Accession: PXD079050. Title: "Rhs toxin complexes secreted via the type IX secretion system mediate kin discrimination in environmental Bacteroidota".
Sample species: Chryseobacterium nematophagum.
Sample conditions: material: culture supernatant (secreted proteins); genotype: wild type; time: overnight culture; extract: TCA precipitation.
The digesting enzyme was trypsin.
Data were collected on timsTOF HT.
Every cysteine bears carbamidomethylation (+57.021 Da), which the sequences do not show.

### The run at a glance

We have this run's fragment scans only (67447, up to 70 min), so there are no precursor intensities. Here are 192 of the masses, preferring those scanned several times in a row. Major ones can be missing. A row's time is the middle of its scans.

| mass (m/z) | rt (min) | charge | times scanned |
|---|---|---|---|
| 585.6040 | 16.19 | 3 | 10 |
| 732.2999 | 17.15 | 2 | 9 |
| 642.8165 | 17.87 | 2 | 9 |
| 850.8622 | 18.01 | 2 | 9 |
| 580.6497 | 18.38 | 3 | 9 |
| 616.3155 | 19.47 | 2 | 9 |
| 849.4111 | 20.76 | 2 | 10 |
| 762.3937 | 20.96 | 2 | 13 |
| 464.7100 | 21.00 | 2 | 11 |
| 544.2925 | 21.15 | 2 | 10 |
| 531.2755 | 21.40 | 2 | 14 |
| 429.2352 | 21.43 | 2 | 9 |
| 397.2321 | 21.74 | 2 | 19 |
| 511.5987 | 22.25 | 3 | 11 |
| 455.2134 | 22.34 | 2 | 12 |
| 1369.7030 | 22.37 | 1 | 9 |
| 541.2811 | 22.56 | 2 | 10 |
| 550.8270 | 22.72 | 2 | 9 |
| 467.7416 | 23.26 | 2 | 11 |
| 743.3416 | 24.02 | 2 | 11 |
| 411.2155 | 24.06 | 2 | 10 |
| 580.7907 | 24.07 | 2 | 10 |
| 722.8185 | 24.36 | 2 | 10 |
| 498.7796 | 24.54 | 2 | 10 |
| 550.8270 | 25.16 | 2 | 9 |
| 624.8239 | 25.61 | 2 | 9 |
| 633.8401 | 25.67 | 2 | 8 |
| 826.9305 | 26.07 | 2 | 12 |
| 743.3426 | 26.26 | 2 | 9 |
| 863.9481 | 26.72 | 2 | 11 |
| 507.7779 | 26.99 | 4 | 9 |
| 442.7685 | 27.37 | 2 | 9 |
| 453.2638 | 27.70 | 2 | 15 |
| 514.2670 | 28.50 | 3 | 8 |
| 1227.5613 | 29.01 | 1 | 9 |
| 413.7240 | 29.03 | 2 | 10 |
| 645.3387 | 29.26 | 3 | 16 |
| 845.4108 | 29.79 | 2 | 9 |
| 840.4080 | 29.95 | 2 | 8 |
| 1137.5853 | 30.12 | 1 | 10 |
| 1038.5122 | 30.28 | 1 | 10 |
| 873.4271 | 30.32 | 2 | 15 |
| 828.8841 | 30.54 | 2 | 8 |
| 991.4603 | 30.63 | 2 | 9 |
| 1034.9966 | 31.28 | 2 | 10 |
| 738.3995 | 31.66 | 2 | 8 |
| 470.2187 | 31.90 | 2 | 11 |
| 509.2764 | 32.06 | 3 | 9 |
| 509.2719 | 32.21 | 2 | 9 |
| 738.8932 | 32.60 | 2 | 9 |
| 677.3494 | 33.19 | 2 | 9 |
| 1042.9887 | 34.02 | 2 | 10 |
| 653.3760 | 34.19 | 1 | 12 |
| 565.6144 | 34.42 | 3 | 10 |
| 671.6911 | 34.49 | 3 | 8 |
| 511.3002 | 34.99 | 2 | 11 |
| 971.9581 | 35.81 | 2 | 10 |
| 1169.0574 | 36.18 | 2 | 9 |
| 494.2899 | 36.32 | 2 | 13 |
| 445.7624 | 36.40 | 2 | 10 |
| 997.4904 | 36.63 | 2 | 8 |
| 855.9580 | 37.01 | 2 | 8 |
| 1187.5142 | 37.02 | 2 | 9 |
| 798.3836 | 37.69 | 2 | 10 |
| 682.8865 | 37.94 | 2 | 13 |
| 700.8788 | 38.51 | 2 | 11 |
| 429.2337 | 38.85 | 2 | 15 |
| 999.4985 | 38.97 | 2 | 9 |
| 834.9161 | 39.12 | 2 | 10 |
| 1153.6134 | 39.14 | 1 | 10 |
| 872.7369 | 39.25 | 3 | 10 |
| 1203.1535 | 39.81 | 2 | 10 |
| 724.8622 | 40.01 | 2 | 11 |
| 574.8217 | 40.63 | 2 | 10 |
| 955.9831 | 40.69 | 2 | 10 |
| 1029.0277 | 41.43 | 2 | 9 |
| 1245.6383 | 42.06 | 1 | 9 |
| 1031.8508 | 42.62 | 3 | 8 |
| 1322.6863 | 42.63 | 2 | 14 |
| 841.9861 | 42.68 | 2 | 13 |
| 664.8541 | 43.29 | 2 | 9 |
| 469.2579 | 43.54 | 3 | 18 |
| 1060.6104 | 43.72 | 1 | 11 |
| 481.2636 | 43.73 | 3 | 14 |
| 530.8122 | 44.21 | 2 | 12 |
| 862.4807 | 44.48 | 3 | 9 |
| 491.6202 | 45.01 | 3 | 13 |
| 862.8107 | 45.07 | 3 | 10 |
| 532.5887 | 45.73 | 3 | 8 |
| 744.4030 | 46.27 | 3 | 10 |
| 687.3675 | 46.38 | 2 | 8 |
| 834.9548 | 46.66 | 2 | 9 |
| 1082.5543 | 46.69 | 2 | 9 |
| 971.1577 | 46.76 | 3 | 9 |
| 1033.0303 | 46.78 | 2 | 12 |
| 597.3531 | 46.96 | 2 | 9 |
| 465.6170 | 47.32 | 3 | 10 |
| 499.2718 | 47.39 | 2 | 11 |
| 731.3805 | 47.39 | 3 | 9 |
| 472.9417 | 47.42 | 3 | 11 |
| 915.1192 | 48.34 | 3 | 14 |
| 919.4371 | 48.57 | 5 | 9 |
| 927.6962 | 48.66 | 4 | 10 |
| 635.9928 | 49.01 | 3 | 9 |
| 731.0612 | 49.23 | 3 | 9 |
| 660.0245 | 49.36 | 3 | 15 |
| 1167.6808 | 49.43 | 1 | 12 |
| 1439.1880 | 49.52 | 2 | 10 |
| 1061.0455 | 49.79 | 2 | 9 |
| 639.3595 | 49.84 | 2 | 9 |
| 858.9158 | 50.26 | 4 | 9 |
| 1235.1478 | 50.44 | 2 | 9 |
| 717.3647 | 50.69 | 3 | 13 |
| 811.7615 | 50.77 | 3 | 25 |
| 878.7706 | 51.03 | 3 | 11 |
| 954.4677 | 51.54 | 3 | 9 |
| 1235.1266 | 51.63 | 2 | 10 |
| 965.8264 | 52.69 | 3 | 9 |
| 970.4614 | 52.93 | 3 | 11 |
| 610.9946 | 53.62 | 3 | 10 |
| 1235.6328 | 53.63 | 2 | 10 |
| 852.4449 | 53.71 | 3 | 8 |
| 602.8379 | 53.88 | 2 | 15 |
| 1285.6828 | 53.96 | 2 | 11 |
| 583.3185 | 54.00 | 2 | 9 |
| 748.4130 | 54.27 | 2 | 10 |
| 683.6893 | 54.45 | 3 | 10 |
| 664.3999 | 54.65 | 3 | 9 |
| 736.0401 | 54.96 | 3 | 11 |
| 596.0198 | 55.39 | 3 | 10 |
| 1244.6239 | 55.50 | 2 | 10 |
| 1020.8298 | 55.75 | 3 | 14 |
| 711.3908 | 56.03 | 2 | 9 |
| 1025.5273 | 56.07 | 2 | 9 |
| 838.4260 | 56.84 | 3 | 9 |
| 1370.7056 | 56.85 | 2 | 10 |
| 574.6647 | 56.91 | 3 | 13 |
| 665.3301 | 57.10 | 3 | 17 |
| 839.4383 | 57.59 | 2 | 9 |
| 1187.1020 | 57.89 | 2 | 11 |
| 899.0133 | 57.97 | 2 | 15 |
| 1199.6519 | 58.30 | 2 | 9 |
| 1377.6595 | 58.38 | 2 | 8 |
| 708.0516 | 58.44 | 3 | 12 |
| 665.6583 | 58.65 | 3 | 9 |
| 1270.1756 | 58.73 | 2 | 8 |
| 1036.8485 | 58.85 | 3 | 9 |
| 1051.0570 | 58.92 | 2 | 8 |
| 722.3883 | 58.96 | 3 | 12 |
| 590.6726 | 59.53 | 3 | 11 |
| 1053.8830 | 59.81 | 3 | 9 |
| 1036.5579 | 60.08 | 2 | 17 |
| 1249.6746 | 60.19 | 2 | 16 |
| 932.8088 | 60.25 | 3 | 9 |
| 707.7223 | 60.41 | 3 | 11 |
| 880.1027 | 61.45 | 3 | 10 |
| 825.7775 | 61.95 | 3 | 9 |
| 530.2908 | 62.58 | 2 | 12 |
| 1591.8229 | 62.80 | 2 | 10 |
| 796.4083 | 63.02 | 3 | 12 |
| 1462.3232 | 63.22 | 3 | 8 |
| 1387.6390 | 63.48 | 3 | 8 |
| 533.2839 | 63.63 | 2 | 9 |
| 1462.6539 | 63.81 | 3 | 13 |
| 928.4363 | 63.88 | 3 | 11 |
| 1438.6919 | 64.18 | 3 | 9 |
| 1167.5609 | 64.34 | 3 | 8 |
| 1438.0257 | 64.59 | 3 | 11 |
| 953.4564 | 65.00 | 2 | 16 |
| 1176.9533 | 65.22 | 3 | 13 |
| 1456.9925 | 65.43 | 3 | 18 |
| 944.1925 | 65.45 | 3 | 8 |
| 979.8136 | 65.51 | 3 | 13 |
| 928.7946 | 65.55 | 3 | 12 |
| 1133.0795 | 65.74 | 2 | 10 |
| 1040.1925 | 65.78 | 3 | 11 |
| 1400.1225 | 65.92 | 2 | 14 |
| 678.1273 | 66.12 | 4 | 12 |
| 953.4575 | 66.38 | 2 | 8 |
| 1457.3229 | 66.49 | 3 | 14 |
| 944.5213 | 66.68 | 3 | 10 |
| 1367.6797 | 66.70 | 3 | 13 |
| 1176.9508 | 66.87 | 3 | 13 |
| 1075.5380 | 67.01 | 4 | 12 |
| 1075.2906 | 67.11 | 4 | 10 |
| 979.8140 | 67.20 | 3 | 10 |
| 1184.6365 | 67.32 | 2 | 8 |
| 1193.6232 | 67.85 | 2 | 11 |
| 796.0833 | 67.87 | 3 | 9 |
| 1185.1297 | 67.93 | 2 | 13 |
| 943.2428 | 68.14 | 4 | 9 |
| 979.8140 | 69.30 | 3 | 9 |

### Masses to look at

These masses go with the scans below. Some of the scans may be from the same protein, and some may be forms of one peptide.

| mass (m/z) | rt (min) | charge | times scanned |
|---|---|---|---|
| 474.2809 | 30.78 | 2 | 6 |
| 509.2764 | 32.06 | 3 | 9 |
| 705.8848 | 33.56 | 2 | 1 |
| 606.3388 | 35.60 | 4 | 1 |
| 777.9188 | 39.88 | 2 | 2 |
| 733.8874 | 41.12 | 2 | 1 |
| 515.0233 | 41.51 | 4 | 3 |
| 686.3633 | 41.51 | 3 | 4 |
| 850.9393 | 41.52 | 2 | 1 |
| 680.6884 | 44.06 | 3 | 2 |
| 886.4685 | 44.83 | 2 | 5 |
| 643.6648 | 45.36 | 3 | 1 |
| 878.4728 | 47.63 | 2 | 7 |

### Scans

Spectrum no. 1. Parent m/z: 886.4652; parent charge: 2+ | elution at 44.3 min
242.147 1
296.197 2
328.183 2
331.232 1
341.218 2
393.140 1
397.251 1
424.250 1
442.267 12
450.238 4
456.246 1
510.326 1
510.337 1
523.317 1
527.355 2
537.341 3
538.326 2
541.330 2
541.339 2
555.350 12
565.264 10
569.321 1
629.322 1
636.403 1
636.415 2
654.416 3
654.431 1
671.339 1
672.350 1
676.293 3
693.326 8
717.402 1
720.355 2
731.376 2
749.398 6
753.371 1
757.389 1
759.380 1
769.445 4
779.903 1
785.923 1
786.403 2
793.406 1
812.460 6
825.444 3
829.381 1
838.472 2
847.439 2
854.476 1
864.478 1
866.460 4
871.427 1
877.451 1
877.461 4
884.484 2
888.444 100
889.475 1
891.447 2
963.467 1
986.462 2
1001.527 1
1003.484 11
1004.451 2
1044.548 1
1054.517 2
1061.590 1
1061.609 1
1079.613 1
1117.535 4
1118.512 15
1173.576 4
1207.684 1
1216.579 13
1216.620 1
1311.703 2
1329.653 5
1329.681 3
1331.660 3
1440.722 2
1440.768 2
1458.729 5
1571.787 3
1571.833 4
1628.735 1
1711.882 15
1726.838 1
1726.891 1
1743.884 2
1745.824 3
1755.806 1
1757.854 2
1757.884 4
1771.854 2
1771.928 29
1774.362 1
Match: LSLQIVDNPVQN[Deamidated]GM[Oxidation]VK (99%)
From: T9SS C-terminal target domain-containing protein (D1632_01235, A0A3M7LGC4)
Explained peaks: y4 at 450.238; y5 at 565.264; y6 at 693.326; y9 at 1003.484; y10 at 1118.512; y13 at 1458.729; y14 at 1571.787; y14 2+ at 786.403; b4 at 442.267; b5 at 555.350; b6 at 654.416; b7 at 769.445; b10 at 1079.613; b11 at 1207.684; y6-CH4SO at 629.322; y6-NH3 at 676.293; y8-CH4SO at 825.444; y9-NH3 at 986.462; y10-CH4SO at 1054.517; y13-H2O at 1440.722; b3-H2O at 296.197; b4-H2O at 424.250; b5-H2O at 537.341; b5-NH3 at 538.326; b6-H2O at 636.403; b8-NH3 at 866.460; b10-H2O at 1061.590; a5 at 527.355; precursor-H2O 2+ at 877.461; precursor at 1771.928; int QIV at 341.218; int QIVD at 456.246

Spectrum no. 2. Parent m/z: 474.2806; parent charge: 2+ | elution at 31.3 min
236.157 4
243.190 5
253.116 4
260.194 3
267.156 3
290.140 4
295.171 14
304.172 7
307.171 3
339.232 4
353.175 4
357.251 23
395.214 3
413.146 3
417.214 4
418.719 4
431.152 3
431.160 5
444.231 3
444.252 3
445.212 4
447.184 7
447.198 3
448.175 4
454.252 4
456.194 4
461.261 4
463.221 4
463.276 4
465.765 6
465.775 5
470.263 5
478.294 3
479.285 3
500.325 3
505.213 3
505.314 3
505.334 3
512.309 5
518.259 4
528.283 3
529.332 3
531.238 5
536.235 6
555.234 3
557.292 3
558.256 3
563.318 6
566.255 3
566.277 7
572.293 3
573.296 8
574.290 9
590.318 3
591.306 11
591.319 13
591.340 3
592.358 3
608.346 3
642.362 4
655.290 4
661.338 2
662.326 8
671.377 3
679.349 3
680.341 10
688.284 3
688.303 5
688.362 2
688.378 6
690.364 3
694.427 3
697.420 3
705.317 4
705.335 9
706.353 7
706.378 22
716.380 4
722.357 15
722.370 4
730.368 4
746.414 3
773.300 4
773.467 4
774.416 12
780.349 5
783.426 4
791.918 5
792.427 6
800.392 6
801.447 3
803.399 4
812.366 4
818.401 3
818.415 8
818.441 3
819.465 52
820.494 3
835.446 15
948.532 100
Match: KLDSFPLK (99%)
From: T9SS C-terminal target domain-containing protein (D1632_01235, A0A3M7LGC4)
Explained peaks: y2 at 260.194; y3 at 357.251; y5 at 591.340; y6 at 706.378; y7 at 819.465; b4 at 444.252; b5 at 591.319; b6 at 688.362; b7 at 801.447; b5-H2O at 573.296; b5-NH3 at 574.290; b7-H2O at 783.426; a5 at 563.318; precursor-NH3 2+ at 465.765; int LDSF at 463.221

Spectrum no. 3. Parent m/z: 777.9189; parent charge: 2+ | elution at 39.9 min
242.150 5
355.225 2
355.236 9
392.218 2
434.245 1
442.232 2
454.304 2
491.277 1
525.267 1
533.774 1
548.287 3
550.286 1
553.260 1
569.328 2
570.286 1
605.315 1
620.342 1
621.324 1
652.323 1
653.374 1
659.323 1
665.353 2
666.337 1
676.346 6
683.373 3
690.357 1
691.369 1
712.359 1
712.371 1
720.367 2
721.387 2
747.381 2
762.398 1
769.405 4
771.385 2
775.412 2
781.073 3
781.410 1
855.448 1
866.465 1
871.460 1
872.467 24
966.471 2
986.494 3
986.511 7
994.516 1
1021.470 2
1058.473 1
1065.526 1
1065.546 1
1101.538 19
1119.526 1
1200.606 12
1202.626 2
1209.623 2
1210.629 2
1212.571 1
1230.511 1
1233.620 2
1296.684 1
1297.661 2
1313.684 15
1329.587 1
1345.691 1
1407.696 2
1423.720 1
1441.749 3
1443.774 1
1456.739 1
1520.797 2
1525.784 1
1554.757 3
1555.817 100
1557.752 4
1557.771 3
Match: LQIVDNPVQNGMVK (99%)
From: T9SS C-terminal target domain-containing protein (D1632_01235, A0A3M7LGC4)
Explained peaks: y4 at 434.245; y5 at 548.287; y6 at 676.346; y7 at 775.412; y8 at 872.467; y9 at 986.511; y10 at 1101.538; y11 at 1200.606; y12 at 1313.684; y13 at 1441.749; b2 at 242.150; b3 at 355.236; b4 at 454.304; b5 at 569.328; b6 at 683.373; y6-NH3 at 659.323; y8-NH3 at 855.448; y13-H2O 2+ at 712.371; precursor-NH3 2+ at 769.405; int IVDN at 442.232

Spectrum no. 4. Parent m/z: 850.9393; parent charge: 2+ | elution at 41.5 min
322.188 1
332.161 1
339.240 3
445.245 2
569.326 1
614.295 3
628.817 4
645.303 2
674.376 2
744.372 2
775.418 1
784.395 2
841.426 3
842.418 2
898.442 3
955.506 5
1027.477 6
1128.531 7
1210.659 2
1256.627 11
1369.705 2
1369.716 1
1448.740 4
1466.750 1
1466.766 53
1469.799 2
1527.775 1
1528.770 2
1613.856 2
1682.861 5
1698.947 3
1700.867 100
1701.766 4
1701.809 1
Match: SFPLKTENGIYEFR (99%)
From: T9SS C-terminal target domain-containing protein (D1632_01235, A0A3M7LGC4)
Explained peaks: y2 at 322.188; y4 at 614.295; y6 at 784.395; y7 at 898.442; y8 at 1027.477; y9 at 1128.531; y10 at 1256.627; y10 2+ at 628.817; y11 at 1369.716; y12 at 1466.766; b3 at 332.161; b4 at 445.245; y12-H2O at 1448.740; precursor-NH3 2+ at 842.418; precursor at 1700.867; int PLK at 339.240; int PLKTE at 569.326

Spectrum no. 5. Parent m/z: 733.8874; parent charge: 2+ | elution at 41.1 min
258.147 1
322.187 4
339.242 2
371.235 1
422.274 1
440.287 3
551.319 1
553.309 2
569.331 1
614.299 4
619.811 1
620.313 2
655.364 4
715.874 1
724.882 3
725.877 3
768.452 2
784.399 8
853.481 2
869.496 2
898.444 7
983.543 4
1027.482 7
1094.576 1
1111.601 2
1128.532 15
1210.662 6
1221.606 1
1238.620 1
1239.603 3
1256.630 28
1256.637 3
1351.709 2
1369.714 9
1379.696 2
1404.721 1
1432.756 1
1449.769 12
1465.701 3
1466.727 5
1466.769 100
Compared with scan 4, the neutral mass is about 234.10 Da lighter. Shared peaks include that scan's y2, y4, y6, y7, y8, y9, y10 and y11.
Match: PLKTENGIYEFR (99%)
From: T9SS C-terminal target domain-containing protein (D1632_01235, A0A3M7LGC4)
Explained peaks: y2 at 322.187; y4 at 614.299; y6 at 784.399; y7 at 898.444; y8 at 1027.482; y9 at 1128.532; y10 at 1256.630; y11 at 1369.714; b3 at 339.242; b4 at 440.287; b5 at 569.331; b8 at 853.481; y10-H2O at 1238.620; y10-NH3 at 1239.603; y10-H2O 2+ at 619.811; y10-NH3 2+ at 620.313; y11-H2O at 1351.709; b4-H2O at 422.274; b5-H2O at 551.319; precursor-H2O 2+ at 724.882; precursor at 1466.769

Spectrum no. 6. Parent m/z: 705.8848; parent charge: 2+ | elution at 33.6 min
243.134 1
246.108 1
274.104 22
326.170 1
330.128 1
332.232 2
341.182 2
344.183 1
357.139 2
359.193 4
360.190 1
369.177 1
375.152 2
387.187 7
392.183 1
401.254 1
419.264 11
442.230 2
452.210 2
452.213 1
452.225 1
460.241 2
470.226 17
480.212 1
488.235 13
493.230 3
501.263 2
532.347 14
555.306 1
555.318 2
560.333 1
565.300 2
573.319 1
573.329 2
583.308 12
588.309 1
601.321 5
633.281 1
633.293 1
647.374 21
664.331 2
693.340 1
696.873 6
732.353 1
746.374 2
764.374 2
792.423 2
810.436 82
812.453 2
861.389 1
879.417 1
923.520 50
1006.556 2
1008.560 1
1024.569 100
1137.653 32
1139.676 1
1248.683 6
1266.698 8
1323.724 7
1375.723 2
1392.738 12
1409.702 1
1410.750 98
Match: SGEITIYDISGKK (99%)
From: T9SS C-terminal target domain-containing protein (D1632_01235, A0A3M7LGC4)
Explained peaks: y3 at 332.232; y4 at 419.264; y5 at 532.347; y6 at 647.374; y7 at 810.436; y8 at 923.520; y9 at 1024.569; y10 at 1137.653; y11 at 1266.698; y12 at 1323.724; b3 at 274.104; b4 at 387.187; b5 at 488.235; b6 at 601.321; b8 at 879.417; y4-H2O at 401.254; y7-H2O at 792.423; y9-H2O at 1006.556; y11-H2O at 1248.683; b4-H2O at 369.177; b5-H2O at 470.226; b6-H2O at 583.308; b7-H2O at 746.374; a3 at 246.108; a4 at 359.193; a5 at 460.241; a6 at 573.329; precursor-H2O 2+ at 696.873; precursor at 1410.750; int EI at 243.134; int EIT-H2O at 326.170; int EIT at 344.183; int IYD at 392.183; int TIYD at 493.230

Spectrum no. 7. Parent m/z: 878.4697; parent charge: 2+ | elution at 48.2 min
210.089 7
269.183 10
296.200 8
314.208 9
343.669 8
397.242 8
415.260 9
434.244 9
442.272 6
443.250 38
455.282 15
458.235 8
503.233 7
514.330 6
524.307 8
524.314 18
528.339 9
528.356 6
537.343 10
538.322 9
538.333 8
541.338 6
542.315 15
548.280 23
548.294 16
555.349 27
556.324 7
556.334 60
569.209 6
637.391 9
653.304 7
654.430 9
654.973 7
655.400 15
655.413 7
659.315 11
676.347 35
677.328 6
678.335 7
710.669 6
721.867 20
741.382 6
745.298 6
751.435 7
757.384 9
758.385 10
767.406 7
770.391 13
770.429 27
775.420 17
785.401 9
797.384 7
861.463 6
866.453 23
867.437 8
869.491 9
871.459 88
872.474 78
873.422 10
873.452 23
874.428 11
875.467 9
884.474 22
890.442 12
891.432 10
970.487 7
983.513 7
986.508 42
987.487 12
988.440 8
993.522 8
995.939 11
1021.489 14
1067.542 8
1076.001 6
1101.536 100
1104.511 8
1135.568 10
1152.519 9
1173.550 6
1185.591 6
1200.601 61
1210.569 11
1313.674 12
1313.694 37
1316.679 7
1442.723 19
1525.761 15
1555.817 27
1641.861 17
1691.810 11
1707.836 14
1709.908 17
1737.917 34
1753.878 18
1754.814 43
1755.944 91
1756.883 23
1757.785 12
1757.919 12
Against scan 1, the neutral mass is about 15.99 Da lighter. Moved by the same mass: that scan's y4 to 434.244, y13 to 1442.723, y14 to 1555.817.
Match: LSLQ[Deamidated]IVDNPVQNGMVK (99%)
From: T9SS C-terminal target domain-containing protein (D1632_01235, A0A3M7LGC4)
Explained peaks: y4 at 434.244; y5 at 548.280; y6 at 676.347; y7 at 775.420; y8 at 872.474; y9 at 986.508; y10 at 1101.536; y11 at 1200.601; y12 at 1313.694; y13 at 1442.723; y13 2+ at 721.867; y14 at 1555.817; b3 at 314.208; b4 at 443.250; b5 at 556.334; b6 at 655.400; b7 at 770.429; b8 at 884.474; y6-NH3 at 659.315; y7-NH3 at 758.385; b3-H2O at 296.200; b5-H2O at 538.322; b6-H2O at 637.391; b8-H2O at 866.453; b8-NH3 at 867.437; a5 at 528.339

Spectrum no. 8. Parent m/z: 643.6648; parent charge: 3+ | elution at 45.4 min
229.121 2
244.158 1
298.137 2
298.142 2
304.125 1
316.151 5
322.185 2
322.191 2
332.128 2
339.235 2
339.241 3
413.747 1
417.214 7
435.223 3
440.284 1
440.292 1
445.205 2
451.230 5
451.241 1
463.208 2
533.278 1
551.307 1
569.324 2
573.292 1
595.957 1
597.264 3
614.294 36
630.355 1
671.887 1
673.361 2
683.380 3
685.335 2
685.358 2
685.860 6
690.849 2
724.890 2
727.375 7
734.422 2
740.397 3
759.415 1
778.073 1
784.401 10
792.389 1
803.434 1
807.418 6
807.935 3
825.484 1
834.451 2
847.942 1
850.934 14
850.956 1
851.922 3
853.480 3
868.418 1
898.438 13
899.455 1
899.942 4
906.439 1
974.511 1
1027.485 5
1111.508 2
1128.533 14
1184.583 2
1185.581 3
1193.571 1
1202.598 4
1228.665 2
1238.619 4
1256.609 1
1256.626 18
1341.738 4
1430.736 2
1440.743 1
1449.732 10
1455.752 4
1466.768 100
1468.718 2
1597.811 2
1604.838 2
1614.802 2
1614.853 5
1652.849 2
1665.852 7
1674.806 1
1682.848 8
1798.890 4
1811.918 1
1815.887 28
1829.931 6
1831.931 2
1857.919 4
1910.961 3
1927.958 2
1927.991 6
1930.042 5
Against scan 4, this peptide measures about 228.11 Da heavier. The peaks in common include scan 4's y2, y4, y6, y7, y8, y9, y10 and y12. Moved by the same mass: that scan's b4 to 673.361 (b6 here).
Match: LDSFPLKTENGIYEFR (99%)
From: T9SS C-terminal target domain-containing protein (D1632_01235, A0A3M7LGC4)
Explained peaks: y2 at 322.185; y3 at 451.230; y4 at 614.294; y5 at 727.375; y6 at 784.401; y7 at 898.438; y8 at 1027.485; y9 at 1128.533; y10 at 1256.626; y11 2+ at 685.358; y12 at 1466.768; y13 2+ at 807.418; y14 2+ at 850.934; y15 at 1815.887; b2 at 229.121; b3 at 316.151; b6 at 673.361; b10 2+ at 573.292; b11 at 1202.598; y4-NH3 at 597.264; y9-NH3 at 1111.508; y10-H2O at 1238.619; y12-NH3 at 1449.732; y12-H2O 2+ at 724.890; y14-H2O at 1682.848; y15-H2O 2+ at 899.455; y15-NH3 2+ at 899.942; b3-H2O at 298.142; b4-H2O at 445.205; b11-H2O at 1184.583; b11-NH3 at 1185.581; int PLK at 339.241; int PLKT at 440.284

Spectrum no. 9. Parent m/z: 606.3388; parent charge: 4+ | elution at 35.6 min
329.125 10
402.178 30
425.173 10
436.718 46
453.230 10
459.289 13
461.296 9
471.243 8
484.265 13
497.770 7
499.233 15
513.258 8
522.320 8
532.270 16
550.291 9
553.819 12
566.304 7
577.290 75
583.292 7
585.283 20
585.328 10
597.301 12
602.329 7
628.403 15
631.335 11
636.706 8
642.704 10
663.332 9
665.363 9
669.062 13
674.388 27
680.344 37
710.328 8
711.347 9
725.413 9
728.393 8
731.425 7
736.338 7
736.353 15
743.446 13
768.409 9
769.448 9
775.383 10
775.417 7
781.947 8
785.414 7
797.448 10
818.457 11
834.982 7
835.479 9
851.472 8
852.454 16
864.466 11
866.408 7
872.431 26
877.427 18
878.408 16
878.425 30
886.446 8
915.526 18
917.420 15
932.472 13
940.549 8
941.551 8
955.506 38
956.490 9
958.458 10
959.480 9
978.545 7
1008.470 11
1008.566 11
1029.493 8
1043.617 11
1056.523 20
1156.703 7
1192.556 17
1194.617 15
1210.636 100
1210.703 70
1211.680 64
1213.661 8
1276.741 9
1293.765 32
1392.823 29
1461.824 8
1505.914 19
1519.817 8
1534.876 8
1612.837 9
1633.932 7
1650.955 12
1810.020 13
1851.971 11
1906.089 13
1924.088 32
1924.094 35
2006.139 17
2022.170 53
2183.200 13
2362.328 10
Match: THYPPGTYLVHLKTANGIAIQK (98%)
From: T9SS C-terminal target domain-containing protein (D1632_01235, A0A3M7LGC4)
Explained peaks: y4 at 459.289; y7 at 743.446; y9 at 915.526; y10 at 1043.617; y10 2+ at 522.320; y11 at 1156.703; y12 at 1293.765; y13 at 1392.823; y14 at 1505.914; y15 2+ at 834.982; y18 at 1924.094; y19 3+ at 674.388; b3 at 402.178; b4 at 499.233; b8 at 917.420; y8-NH3 at 797.448; y12-NH3 at 1276.741; y15-H2O at 1650.955; y17-NH3 at 1810.020; y18-H2O at 1906.089; b7-H2O at 736.338; y15 2+ 13C at 835.479

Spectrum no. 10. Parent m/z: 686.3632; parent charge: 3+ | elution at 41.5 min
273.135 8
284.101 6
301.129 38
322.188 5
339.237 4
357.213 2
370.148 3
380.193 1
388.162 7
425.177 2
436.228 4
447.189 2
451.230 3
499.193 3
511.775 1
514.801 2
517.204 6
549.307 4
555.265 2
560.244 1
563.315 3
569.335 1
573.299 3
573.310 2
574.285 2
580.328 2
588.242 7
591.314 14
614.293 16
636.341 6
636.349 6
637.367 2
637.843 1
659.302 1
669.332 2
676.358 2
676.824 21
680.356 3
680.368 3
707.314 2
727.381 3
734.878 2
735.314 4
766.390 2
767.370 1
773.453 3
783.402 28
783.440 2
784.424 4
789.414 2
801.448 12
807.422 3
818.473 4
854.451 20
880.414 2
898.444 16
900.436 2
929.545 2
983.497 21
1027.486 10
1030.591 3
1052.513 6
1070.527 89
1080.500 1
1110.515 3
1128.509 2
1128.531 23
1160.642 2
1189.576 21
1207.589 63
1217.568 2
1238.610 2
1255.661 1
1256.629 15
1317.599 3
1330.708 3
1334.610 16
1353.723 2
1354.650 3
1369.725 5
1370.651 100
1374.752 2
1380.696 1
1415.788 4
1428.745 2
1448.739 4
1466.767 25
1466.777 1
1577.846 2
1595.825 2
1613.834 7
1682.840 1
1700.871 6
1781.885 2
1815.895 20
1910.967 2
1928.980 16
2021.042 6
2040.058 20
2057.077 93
Compared with scan 8, the neutral mass is about 128.10 Da heavier. Recurring here: scan 8's y5, y7, y8, y9, y10, y12, y13 2+ and y15. Moved by the same mass: scan 8's b2 to 357.213 (b3 here), b6 to 801.448 (b7 here), b11 to 1330.708 (b12 here).
Match: KLDSFPLKTENGIYEFR (99%)
From: T9SS C-terminal target domain-containing protein (D1632_01235, A0A3M7LGC4)
Explained peaks: y2 at 322.188; y3 at 451.230; y4 at 614.293; y5 at 727.381; y7 at 898.444; y8 at 1027.486; y9 at 1128.531; y10 at 1256.629; y11 at 1369.725; y12 at 1466.767; y13 at 1613.834; y13 2+ at 807.422; y14 at 1700.871; y15 at 1815.895; y16 at 1928.980; b3 at 357.213; b5 at 591.314; b7 at 801.448; b8 at 929.545; b9 at 1030.591; b10 2+ at 580.328; b12 at 1330.708; y6-H2O at 766.390; y6-NH3 at 767.370; y9-H2O at 1110.515; y10-H2O at 1238.610; y11-H2O 2+ at 676.358; y12-H2O at 1448.739; y13-H2O at 1595.825; y14-H2O at 1682.840; y16-H2O at 1910.967; b5-H2O at 573.299; b5-NH3 at 574.285; b7-H2O at 783.440; b7-NH3 at 784.424; b11-H2O at 1255.661; a7 at 773.453; precursor-H2O 3+ at 680.356; precursor at 2057.077; int PLK at 339.237; int DSFP at 447.189

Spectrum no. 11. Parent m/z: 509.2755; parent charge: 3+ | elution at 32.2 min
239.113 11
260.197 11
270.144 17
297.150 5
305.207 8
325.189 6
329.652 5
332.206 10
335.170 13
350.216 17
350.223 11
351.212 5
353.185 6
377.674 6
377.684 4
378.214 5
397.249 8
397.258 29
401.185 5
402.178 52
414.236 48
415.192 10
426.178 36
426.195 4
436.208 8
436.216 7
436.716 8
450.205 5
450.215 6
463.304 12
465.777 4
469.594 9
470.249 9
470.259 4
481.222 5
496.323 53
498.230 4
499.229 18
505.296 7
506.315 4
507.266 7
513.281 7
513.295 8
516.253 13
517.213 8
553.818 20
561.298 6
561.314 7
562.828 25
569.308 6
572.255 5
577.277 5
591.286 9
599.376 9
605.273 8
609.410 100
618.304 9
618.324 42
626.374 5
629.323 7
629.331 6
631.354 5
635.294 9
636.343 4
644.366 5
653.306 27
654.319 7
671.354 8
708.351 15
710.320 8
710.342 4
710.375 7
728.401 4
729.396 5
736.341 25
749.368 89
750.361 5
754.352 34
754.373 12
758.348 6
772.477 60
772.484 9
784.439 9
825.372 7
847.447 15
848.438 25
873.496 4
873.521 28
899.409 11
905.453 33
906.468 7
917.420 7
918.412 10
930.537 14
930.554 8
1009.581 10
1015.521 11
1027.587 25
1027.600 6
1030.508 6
Compared with scan 9, the neutral mass is about 896.52 Da lighter. The peaks in common include that scan's b3, b4 and b8. Moved by the same mass: that scan's y18 to 1027.587 (y9 here).
Match: THYPPGTYLVHLK (99%)
From: T9SS C-terminal target domain-containing protein (D1632_01235, A0A3M7LGC4)
Explained peaks: y2 at 260.197; y3 at 397.258; y4 at 496.323; y5 at 609.410; y5 2+ at 305.207; y6 at 772.477; y7 at 873.521; y8 at 930.537; y8 2+ at 465.777; y9 at 1027.587; y10 2+ at 562.828; y11 2+ at 644.366; b2 at 239.113; b3 at 402.178; b4 at 499.229; b6 at 653.306; b7 at 754.352; b7 2+ at 377.684; b8 at 917.420; b9 at 1030.508; y9-H2O at 1009.581; y9-H2O 2+ at 505.296; y10-H2O 2+ at 553.818; b4-H2O at 481.222; b6-H2O at 635.294; b7-H2O at 736.341; b8-H2O at 899.409; b8-H2O 2+ at 450.205; int PPGT at 353.185; int LVHL at 463.304; int YLVH at 513.281; int PPGTYL at 629.331

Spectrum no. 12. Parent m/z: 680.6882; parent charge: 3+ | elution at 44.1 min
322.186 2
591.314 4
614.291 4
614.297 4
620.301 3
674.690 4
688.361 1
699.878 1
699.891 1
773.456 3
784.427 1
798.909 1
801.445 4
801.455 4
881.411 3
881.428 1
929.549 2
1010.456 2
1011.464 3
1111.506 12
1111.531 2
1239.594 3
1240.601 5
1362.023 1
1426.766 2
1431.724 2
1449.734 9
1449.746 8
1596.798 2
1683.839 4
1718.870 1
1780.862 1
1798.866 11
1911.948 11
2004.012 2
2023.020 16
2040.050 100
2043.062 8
Against scan 10, the neutral mass is about 17.03 Da lighter. Shared peaks include that scan's b5, b7, b8, y2 and y4. Shifted by that mass: scan 10's y7 to 881.411, y8 to 1010.456, y9 to 1111.506, y10 to 1239.594, y12 to 1449.734.
Match: KLDSFPLKTEN[Ammonia-loss]GIYEFR (70%)
From: T9SS C-terminal target domain-containing protein (D1632_01235, A0A3M7LGC4), if the peptide is right
Explained peaks: y2 at 322.186; y4 at 614.291; y7 at 881.411; y8 at 1010.456; y9 at 1111.506; y10 at 1239.594; y10 2+ at 620.301; y12 at 1449.734; y13 at 1596.798; y13 2+ at 798.909; y14 at 1683.839; y15 at 1798.866; y16 at 1911.948; b5 at 591.314; b6 at 688.361; b7 at 801.455; b8 at 929.549; b13 at 1426.766; b15 at 1718.870; y12-H2O at 1431.724; y15-H2O at 1780.862; b7-NH3 at 784.427; a7 at 773.456; precursor-H2O 3+ at 674.690; precursor at 2040.050; y10 13C at 1240.601

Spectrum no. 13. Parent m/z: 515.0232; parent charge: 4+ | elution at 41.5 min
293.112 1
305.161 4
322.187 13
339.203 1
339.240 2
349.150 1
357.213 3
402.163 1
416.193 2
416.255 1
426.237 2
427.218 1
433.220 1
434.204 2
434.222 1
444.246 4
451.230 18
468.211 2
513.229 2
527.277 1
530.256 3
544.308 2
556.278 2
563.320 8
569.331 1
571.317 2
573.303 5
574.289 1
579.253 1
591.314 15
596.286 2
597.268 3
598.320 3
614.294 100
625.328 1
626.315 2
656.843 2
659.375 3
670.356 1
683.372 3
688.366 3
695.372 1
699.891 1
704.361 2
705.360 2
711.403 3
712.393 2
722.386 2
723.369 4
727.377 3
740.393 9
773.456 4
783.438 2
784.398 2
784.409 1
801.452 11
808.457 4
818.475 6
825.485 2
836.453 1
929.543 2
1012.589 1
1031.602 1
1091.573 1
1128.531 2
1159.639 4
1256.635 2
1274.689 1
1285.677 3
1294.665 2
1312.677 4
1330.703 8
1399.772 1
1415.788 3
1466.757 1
The same neutral mass as scan 10, at another charge and at about the same time. The peaks in common include that scan's b12, y2, y3, y4, y5, y9, y10 and y12.
Match: KLDSFPLKTENGIYEFR (99%)
From: T9SS C-terminal target domain-containing protein (D1632_01235, A0A3M7LGC4)
Explained peaks: y2 at 322.187; y3 at 451.230; y4 at 614.294; y5 at 727.377; y6 at 784.398; y9 at 1128.531; y10 at 1256.635; y12 at 1466.757; b3 at 357.213; b4 at 444.246; b5 at 591.314; b6 at 688.366; b7 at 801.452; b8 at 929.543; b10 at 1159.639; b12 at 1330.703; y2-NH3 at 305.161; y3-H2O at 433.220; y3-NH3 at 434.204; y4-H2O at 596.286; y4-NH3 at 597.268; b3-H2O at 339.203; b4-H2O at 426.237; b4-NH3 at 427.218; b5-H2O at 573.303; b5-NH3 at 574.289; b6-H2O at 670.356; b7-H2O at 783.438; b9-H2O at 1012.589; b10-H2O 2+ at 571.317; b12-H2O 2+ at 656.843; a5 at 563.320; a7 at 773.456; int YE at 293.112; int PLK at 339.240; int TENG at 402.163; int PLKTE at 569.331; int PLKTEN at 683.372

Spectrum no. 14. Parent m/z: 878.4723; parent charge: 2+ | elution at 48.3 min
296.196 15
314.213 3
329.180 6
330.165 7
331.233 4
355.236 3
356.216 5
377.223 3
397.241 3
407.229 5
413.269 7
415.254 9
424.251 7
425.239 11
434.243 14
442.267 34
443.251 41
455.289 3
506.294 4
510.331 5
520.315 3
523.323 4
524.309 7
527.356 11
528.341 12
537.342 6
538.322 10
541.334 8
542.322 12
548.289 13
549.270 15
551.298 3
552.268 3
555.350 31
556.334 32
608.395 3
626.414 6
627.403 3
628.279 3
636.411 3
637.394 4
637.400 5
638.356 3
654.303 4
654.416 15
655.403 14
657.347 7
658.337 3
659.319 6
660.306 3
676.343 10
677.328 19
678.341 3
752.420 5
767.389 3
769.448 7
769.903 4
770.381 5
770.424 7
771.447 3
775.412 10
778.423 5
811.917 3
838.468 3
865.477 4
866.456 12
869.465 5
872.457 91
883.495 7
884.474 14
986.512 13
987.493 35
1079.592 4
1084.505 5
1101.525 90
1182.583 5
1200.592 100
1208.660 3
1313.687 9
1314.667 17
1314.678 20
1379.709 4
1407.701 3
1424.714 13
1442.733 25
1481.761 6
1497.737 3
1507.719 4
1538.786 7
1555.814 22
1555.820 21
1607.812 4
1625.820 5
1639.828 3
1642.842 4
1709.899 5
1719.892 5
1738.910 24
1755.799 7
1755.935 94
The same precursor as scan 7 and at about the same time. Shared peaks include that scan's y7, y8, y9, y10, y11, y12, y13 and y14.
Match: LSLQ[Deamidated]IVDNPVQNGMVK (98%)
From: T9SS C-terminal target domain-containing protein (D1632_01235, A0A3M7LGC4)
Explained peaks: y3 at 377.223; y4 at 434.243; y5 at 548.289; y6 at 676.343; y7 at 775.412; y8 at 872.457; y9 at 986.512; y10 at 1101.525; y11 at 1200.592; y12 at 1313.687; y12 2+ at 657.347; y13 at 1442.733; y14 at 1555.814; y14 2+ at 778.423; y15 at 1642.842; b3 at 314.213; b4 at 443.251; b5 at 556.334; b6 at 655.403; b7 at 770.424; b8 at 884.474; b11 at 1208.660; b13 at 1379.709; y6-NH3 at 659.319; y10-NH3 at 1084.505; y11-H2O at 1182.583; y13-H2O at 1424.714; y14-NH3 at 1538.786; y14-NH3 2+ at 769.903; y15-NH3 at 1625.820; b3-H2O at 296.196; b4-H2O at 425.239; b5-H2O at 538.322; b6-H2O at 637.394; b7-H2O at 752.420; b8-H2O at 866.456; a4 at 415.254; a5 at 528.341; a6 at 627.403; precursor-H2O 2+ at 869.465; precursor at 1755.935; int SLQ[Deamidated] at 330.165; int LQ[Deamidated]I at 356.216; int LQ[Deamidated]IV at 455.289

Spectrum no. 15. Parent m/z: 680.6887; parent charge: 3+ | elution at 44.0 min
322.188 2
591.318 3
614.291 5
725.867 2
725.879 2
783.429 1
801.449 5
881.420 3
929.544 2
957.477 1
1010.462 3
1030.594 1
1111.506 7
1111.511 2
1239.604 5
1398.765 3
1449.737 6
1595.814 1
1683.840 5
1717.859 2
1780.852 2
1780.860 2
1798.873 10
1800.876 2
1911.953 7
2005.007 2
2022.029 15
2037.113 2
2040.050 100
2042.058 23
Relative to scan 13, the neutral mass is about 17.02 Da lighter. The peaks in common include that scan's b5, b7, b8, y2 and y4. Shifted by that mass: scan 13's y9 to 1111.506, y10 to 1239.604, y12 to 1449.737.
Match: KLDSFPLKTEN[Ammonia-loss]GIYEFR (70%)
From: T9SS C-terminal target domain-containing protein (D1632_01235, A0A3M7LGC4), if the peptide is right
Explained peaks: y2 at 322.188; y4 at 614.291; y7 at 881.420; y8 at 1010.462; y9 at 1111.506; y10 at 1239.604; y12 at 1449.737; y14 at 1683.840; y15 at 1798.873; y16 at 1911.953; b5 at 591.318; b7 at 801.449; b8 at 929.544; b9 at 1030.594; y15-H2O at 1780.852; b7-H2O at 783.429; precursor at 2040.050

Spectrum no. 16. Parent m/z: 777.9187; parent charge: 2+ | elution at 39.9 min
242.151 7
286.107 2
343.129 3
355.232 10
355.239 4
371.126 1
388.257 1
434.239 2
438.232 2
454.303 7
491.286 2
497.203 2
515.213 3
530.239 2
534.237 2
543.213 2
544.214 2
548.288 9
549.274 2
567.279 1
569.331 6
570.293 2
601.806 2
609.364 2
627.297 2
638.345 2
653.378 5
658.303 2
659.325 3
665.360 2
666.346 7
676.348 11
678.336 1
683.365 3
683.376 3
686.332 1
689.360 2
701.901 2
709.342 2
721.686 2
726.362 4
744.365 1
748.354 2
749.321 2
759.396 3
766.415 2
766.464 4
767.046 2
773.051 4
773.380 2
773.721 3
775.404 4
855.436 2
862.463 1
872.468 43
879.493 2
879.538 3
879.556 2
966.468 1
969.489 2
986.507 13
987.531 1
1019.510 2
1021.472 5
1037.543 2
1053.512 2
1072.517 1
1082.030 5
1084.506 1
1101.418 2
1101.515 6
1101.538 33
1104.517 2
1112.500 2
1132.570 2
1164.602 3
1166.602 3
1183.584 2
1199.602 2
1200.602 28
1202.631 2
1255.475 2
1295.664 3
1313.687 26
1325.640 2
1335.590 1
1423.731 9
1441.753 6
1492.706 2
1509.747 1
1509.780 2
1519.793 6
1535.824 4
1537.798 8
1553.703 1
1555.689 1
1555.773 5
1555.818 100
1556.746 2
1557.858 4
Same precursor as scan 3 and at about the same time. The peaks in common include that scan's y6, y7, y8, y9, y10, y11, y12 and y13.
Match: LQIVDNPVQNGMVK (99%)
From: T9SS C-terminal target domain-containing protein (D1632_01235, A0A3M7LGC4)
Explained peaks: y4 at 434.239; y5 at 548.288; y6 at 676.348; y7 at 775.404; y8 at 872.468; y9 at 986.507; y10 at 1101.538; y11 at 1200.602; y12 at 1313.687; y13 at 1441.753; b2 at 242.151; b3 at 355.232; b4 at 454.303; b5 at 569.331; b6 at 683.376; b8 at 879.493; y6-NH3 at 659.325; y8-NH3 at 855.436; y9-NH3 at 969.489; y10-NH3 at 1084.506; y11-NH3 at 1183.584; y12-H2O at 1295.664; y13-H2O at 1423.731; b6-H2O at 665.360; b6-NH3 at 666.346; b8-NH3 at 862.463; int PVQNGM at 627.297

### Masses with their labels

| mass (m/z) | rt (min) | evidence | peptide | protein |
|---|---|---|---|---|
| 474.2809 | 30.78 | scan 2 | KLDSFPLK | T9SS C-terminal target domain-containing protein (A0A3M7LGC4) |
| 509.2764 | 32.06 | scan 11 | THYPPGTYLVHLK | T9SS C-terminal target domain-containing protein (A0A3M7LGC4) |
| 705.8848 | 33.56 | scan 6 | SGEITIYDISGKK | T9SS C-terminal target domain-containing protein (A0A3M7LGC4) |
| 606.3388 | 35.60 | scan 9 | THYPPGTYLVHLKTANGIAIQK | T9SS C-terminal target domain-containing protein (A0A3M7LGC4) |
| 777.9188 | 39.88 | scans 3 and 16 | LQIVDNPVQNGMVK | T9SS C-terminal target domain-containing protein (A0A3M7LGC4) |
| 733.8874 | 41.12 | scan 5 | PLKTENGIYEFR | T9SS C-terminal target domain-containing protein (A0A3M7LGC4) |
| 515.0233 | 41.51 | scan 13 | KLDSFPLKTENGIYEFR | T9SS C-terminal target domain-containing protein (A0A3M7LGC4) |
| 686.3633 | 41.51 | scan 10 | KLDSFPLKTENGIYEFR | T9SS C-terminal target domain-containing protein (A0A3M7LGC4) |
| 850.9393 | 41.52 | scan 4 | SFPLKTENGIYEFR | T9SS C-terminal target domain-containing protein (A0A3M7LGC4) |
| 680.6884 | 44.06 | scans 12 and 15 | KLDSFPLKTEN[Ammonia-loss]GIYEFR (uncertain) | T9SS C-terminal target domain-containing protein (A0A3M7LGC4), if the peptide is right |
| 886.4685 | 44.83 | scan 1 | LSLQIVDNPVQN[Deamidated]GM[Oxidation]VK | T9SS C-terminal target domain-containing protein (A0A3M7LGC4) |
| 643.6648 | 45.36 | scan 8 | LDSFPLKTENGIYEFR | T9SS C-terminal target domain-containing protein (A0A3M7LGC4) |
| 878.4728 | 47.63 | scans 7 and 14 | LSLQ[Deamidated]IVDNPVQNGMVK | T9SS C-terminal target domain-containing protein (A0A3M7LGC4) |

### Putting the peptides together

- Scans 1, 2, 3, 4, 5, 6, 7, 8, 9, 10, 11, 13, 14 and 16: 10 peptides of T9SS C-terminal target domain-containing protein (D1632_01235, A0A3M7LGC4). These scans cover residues 869-884 and 892-942 of its 946 residues. Scans 12 and 15 may belong here too.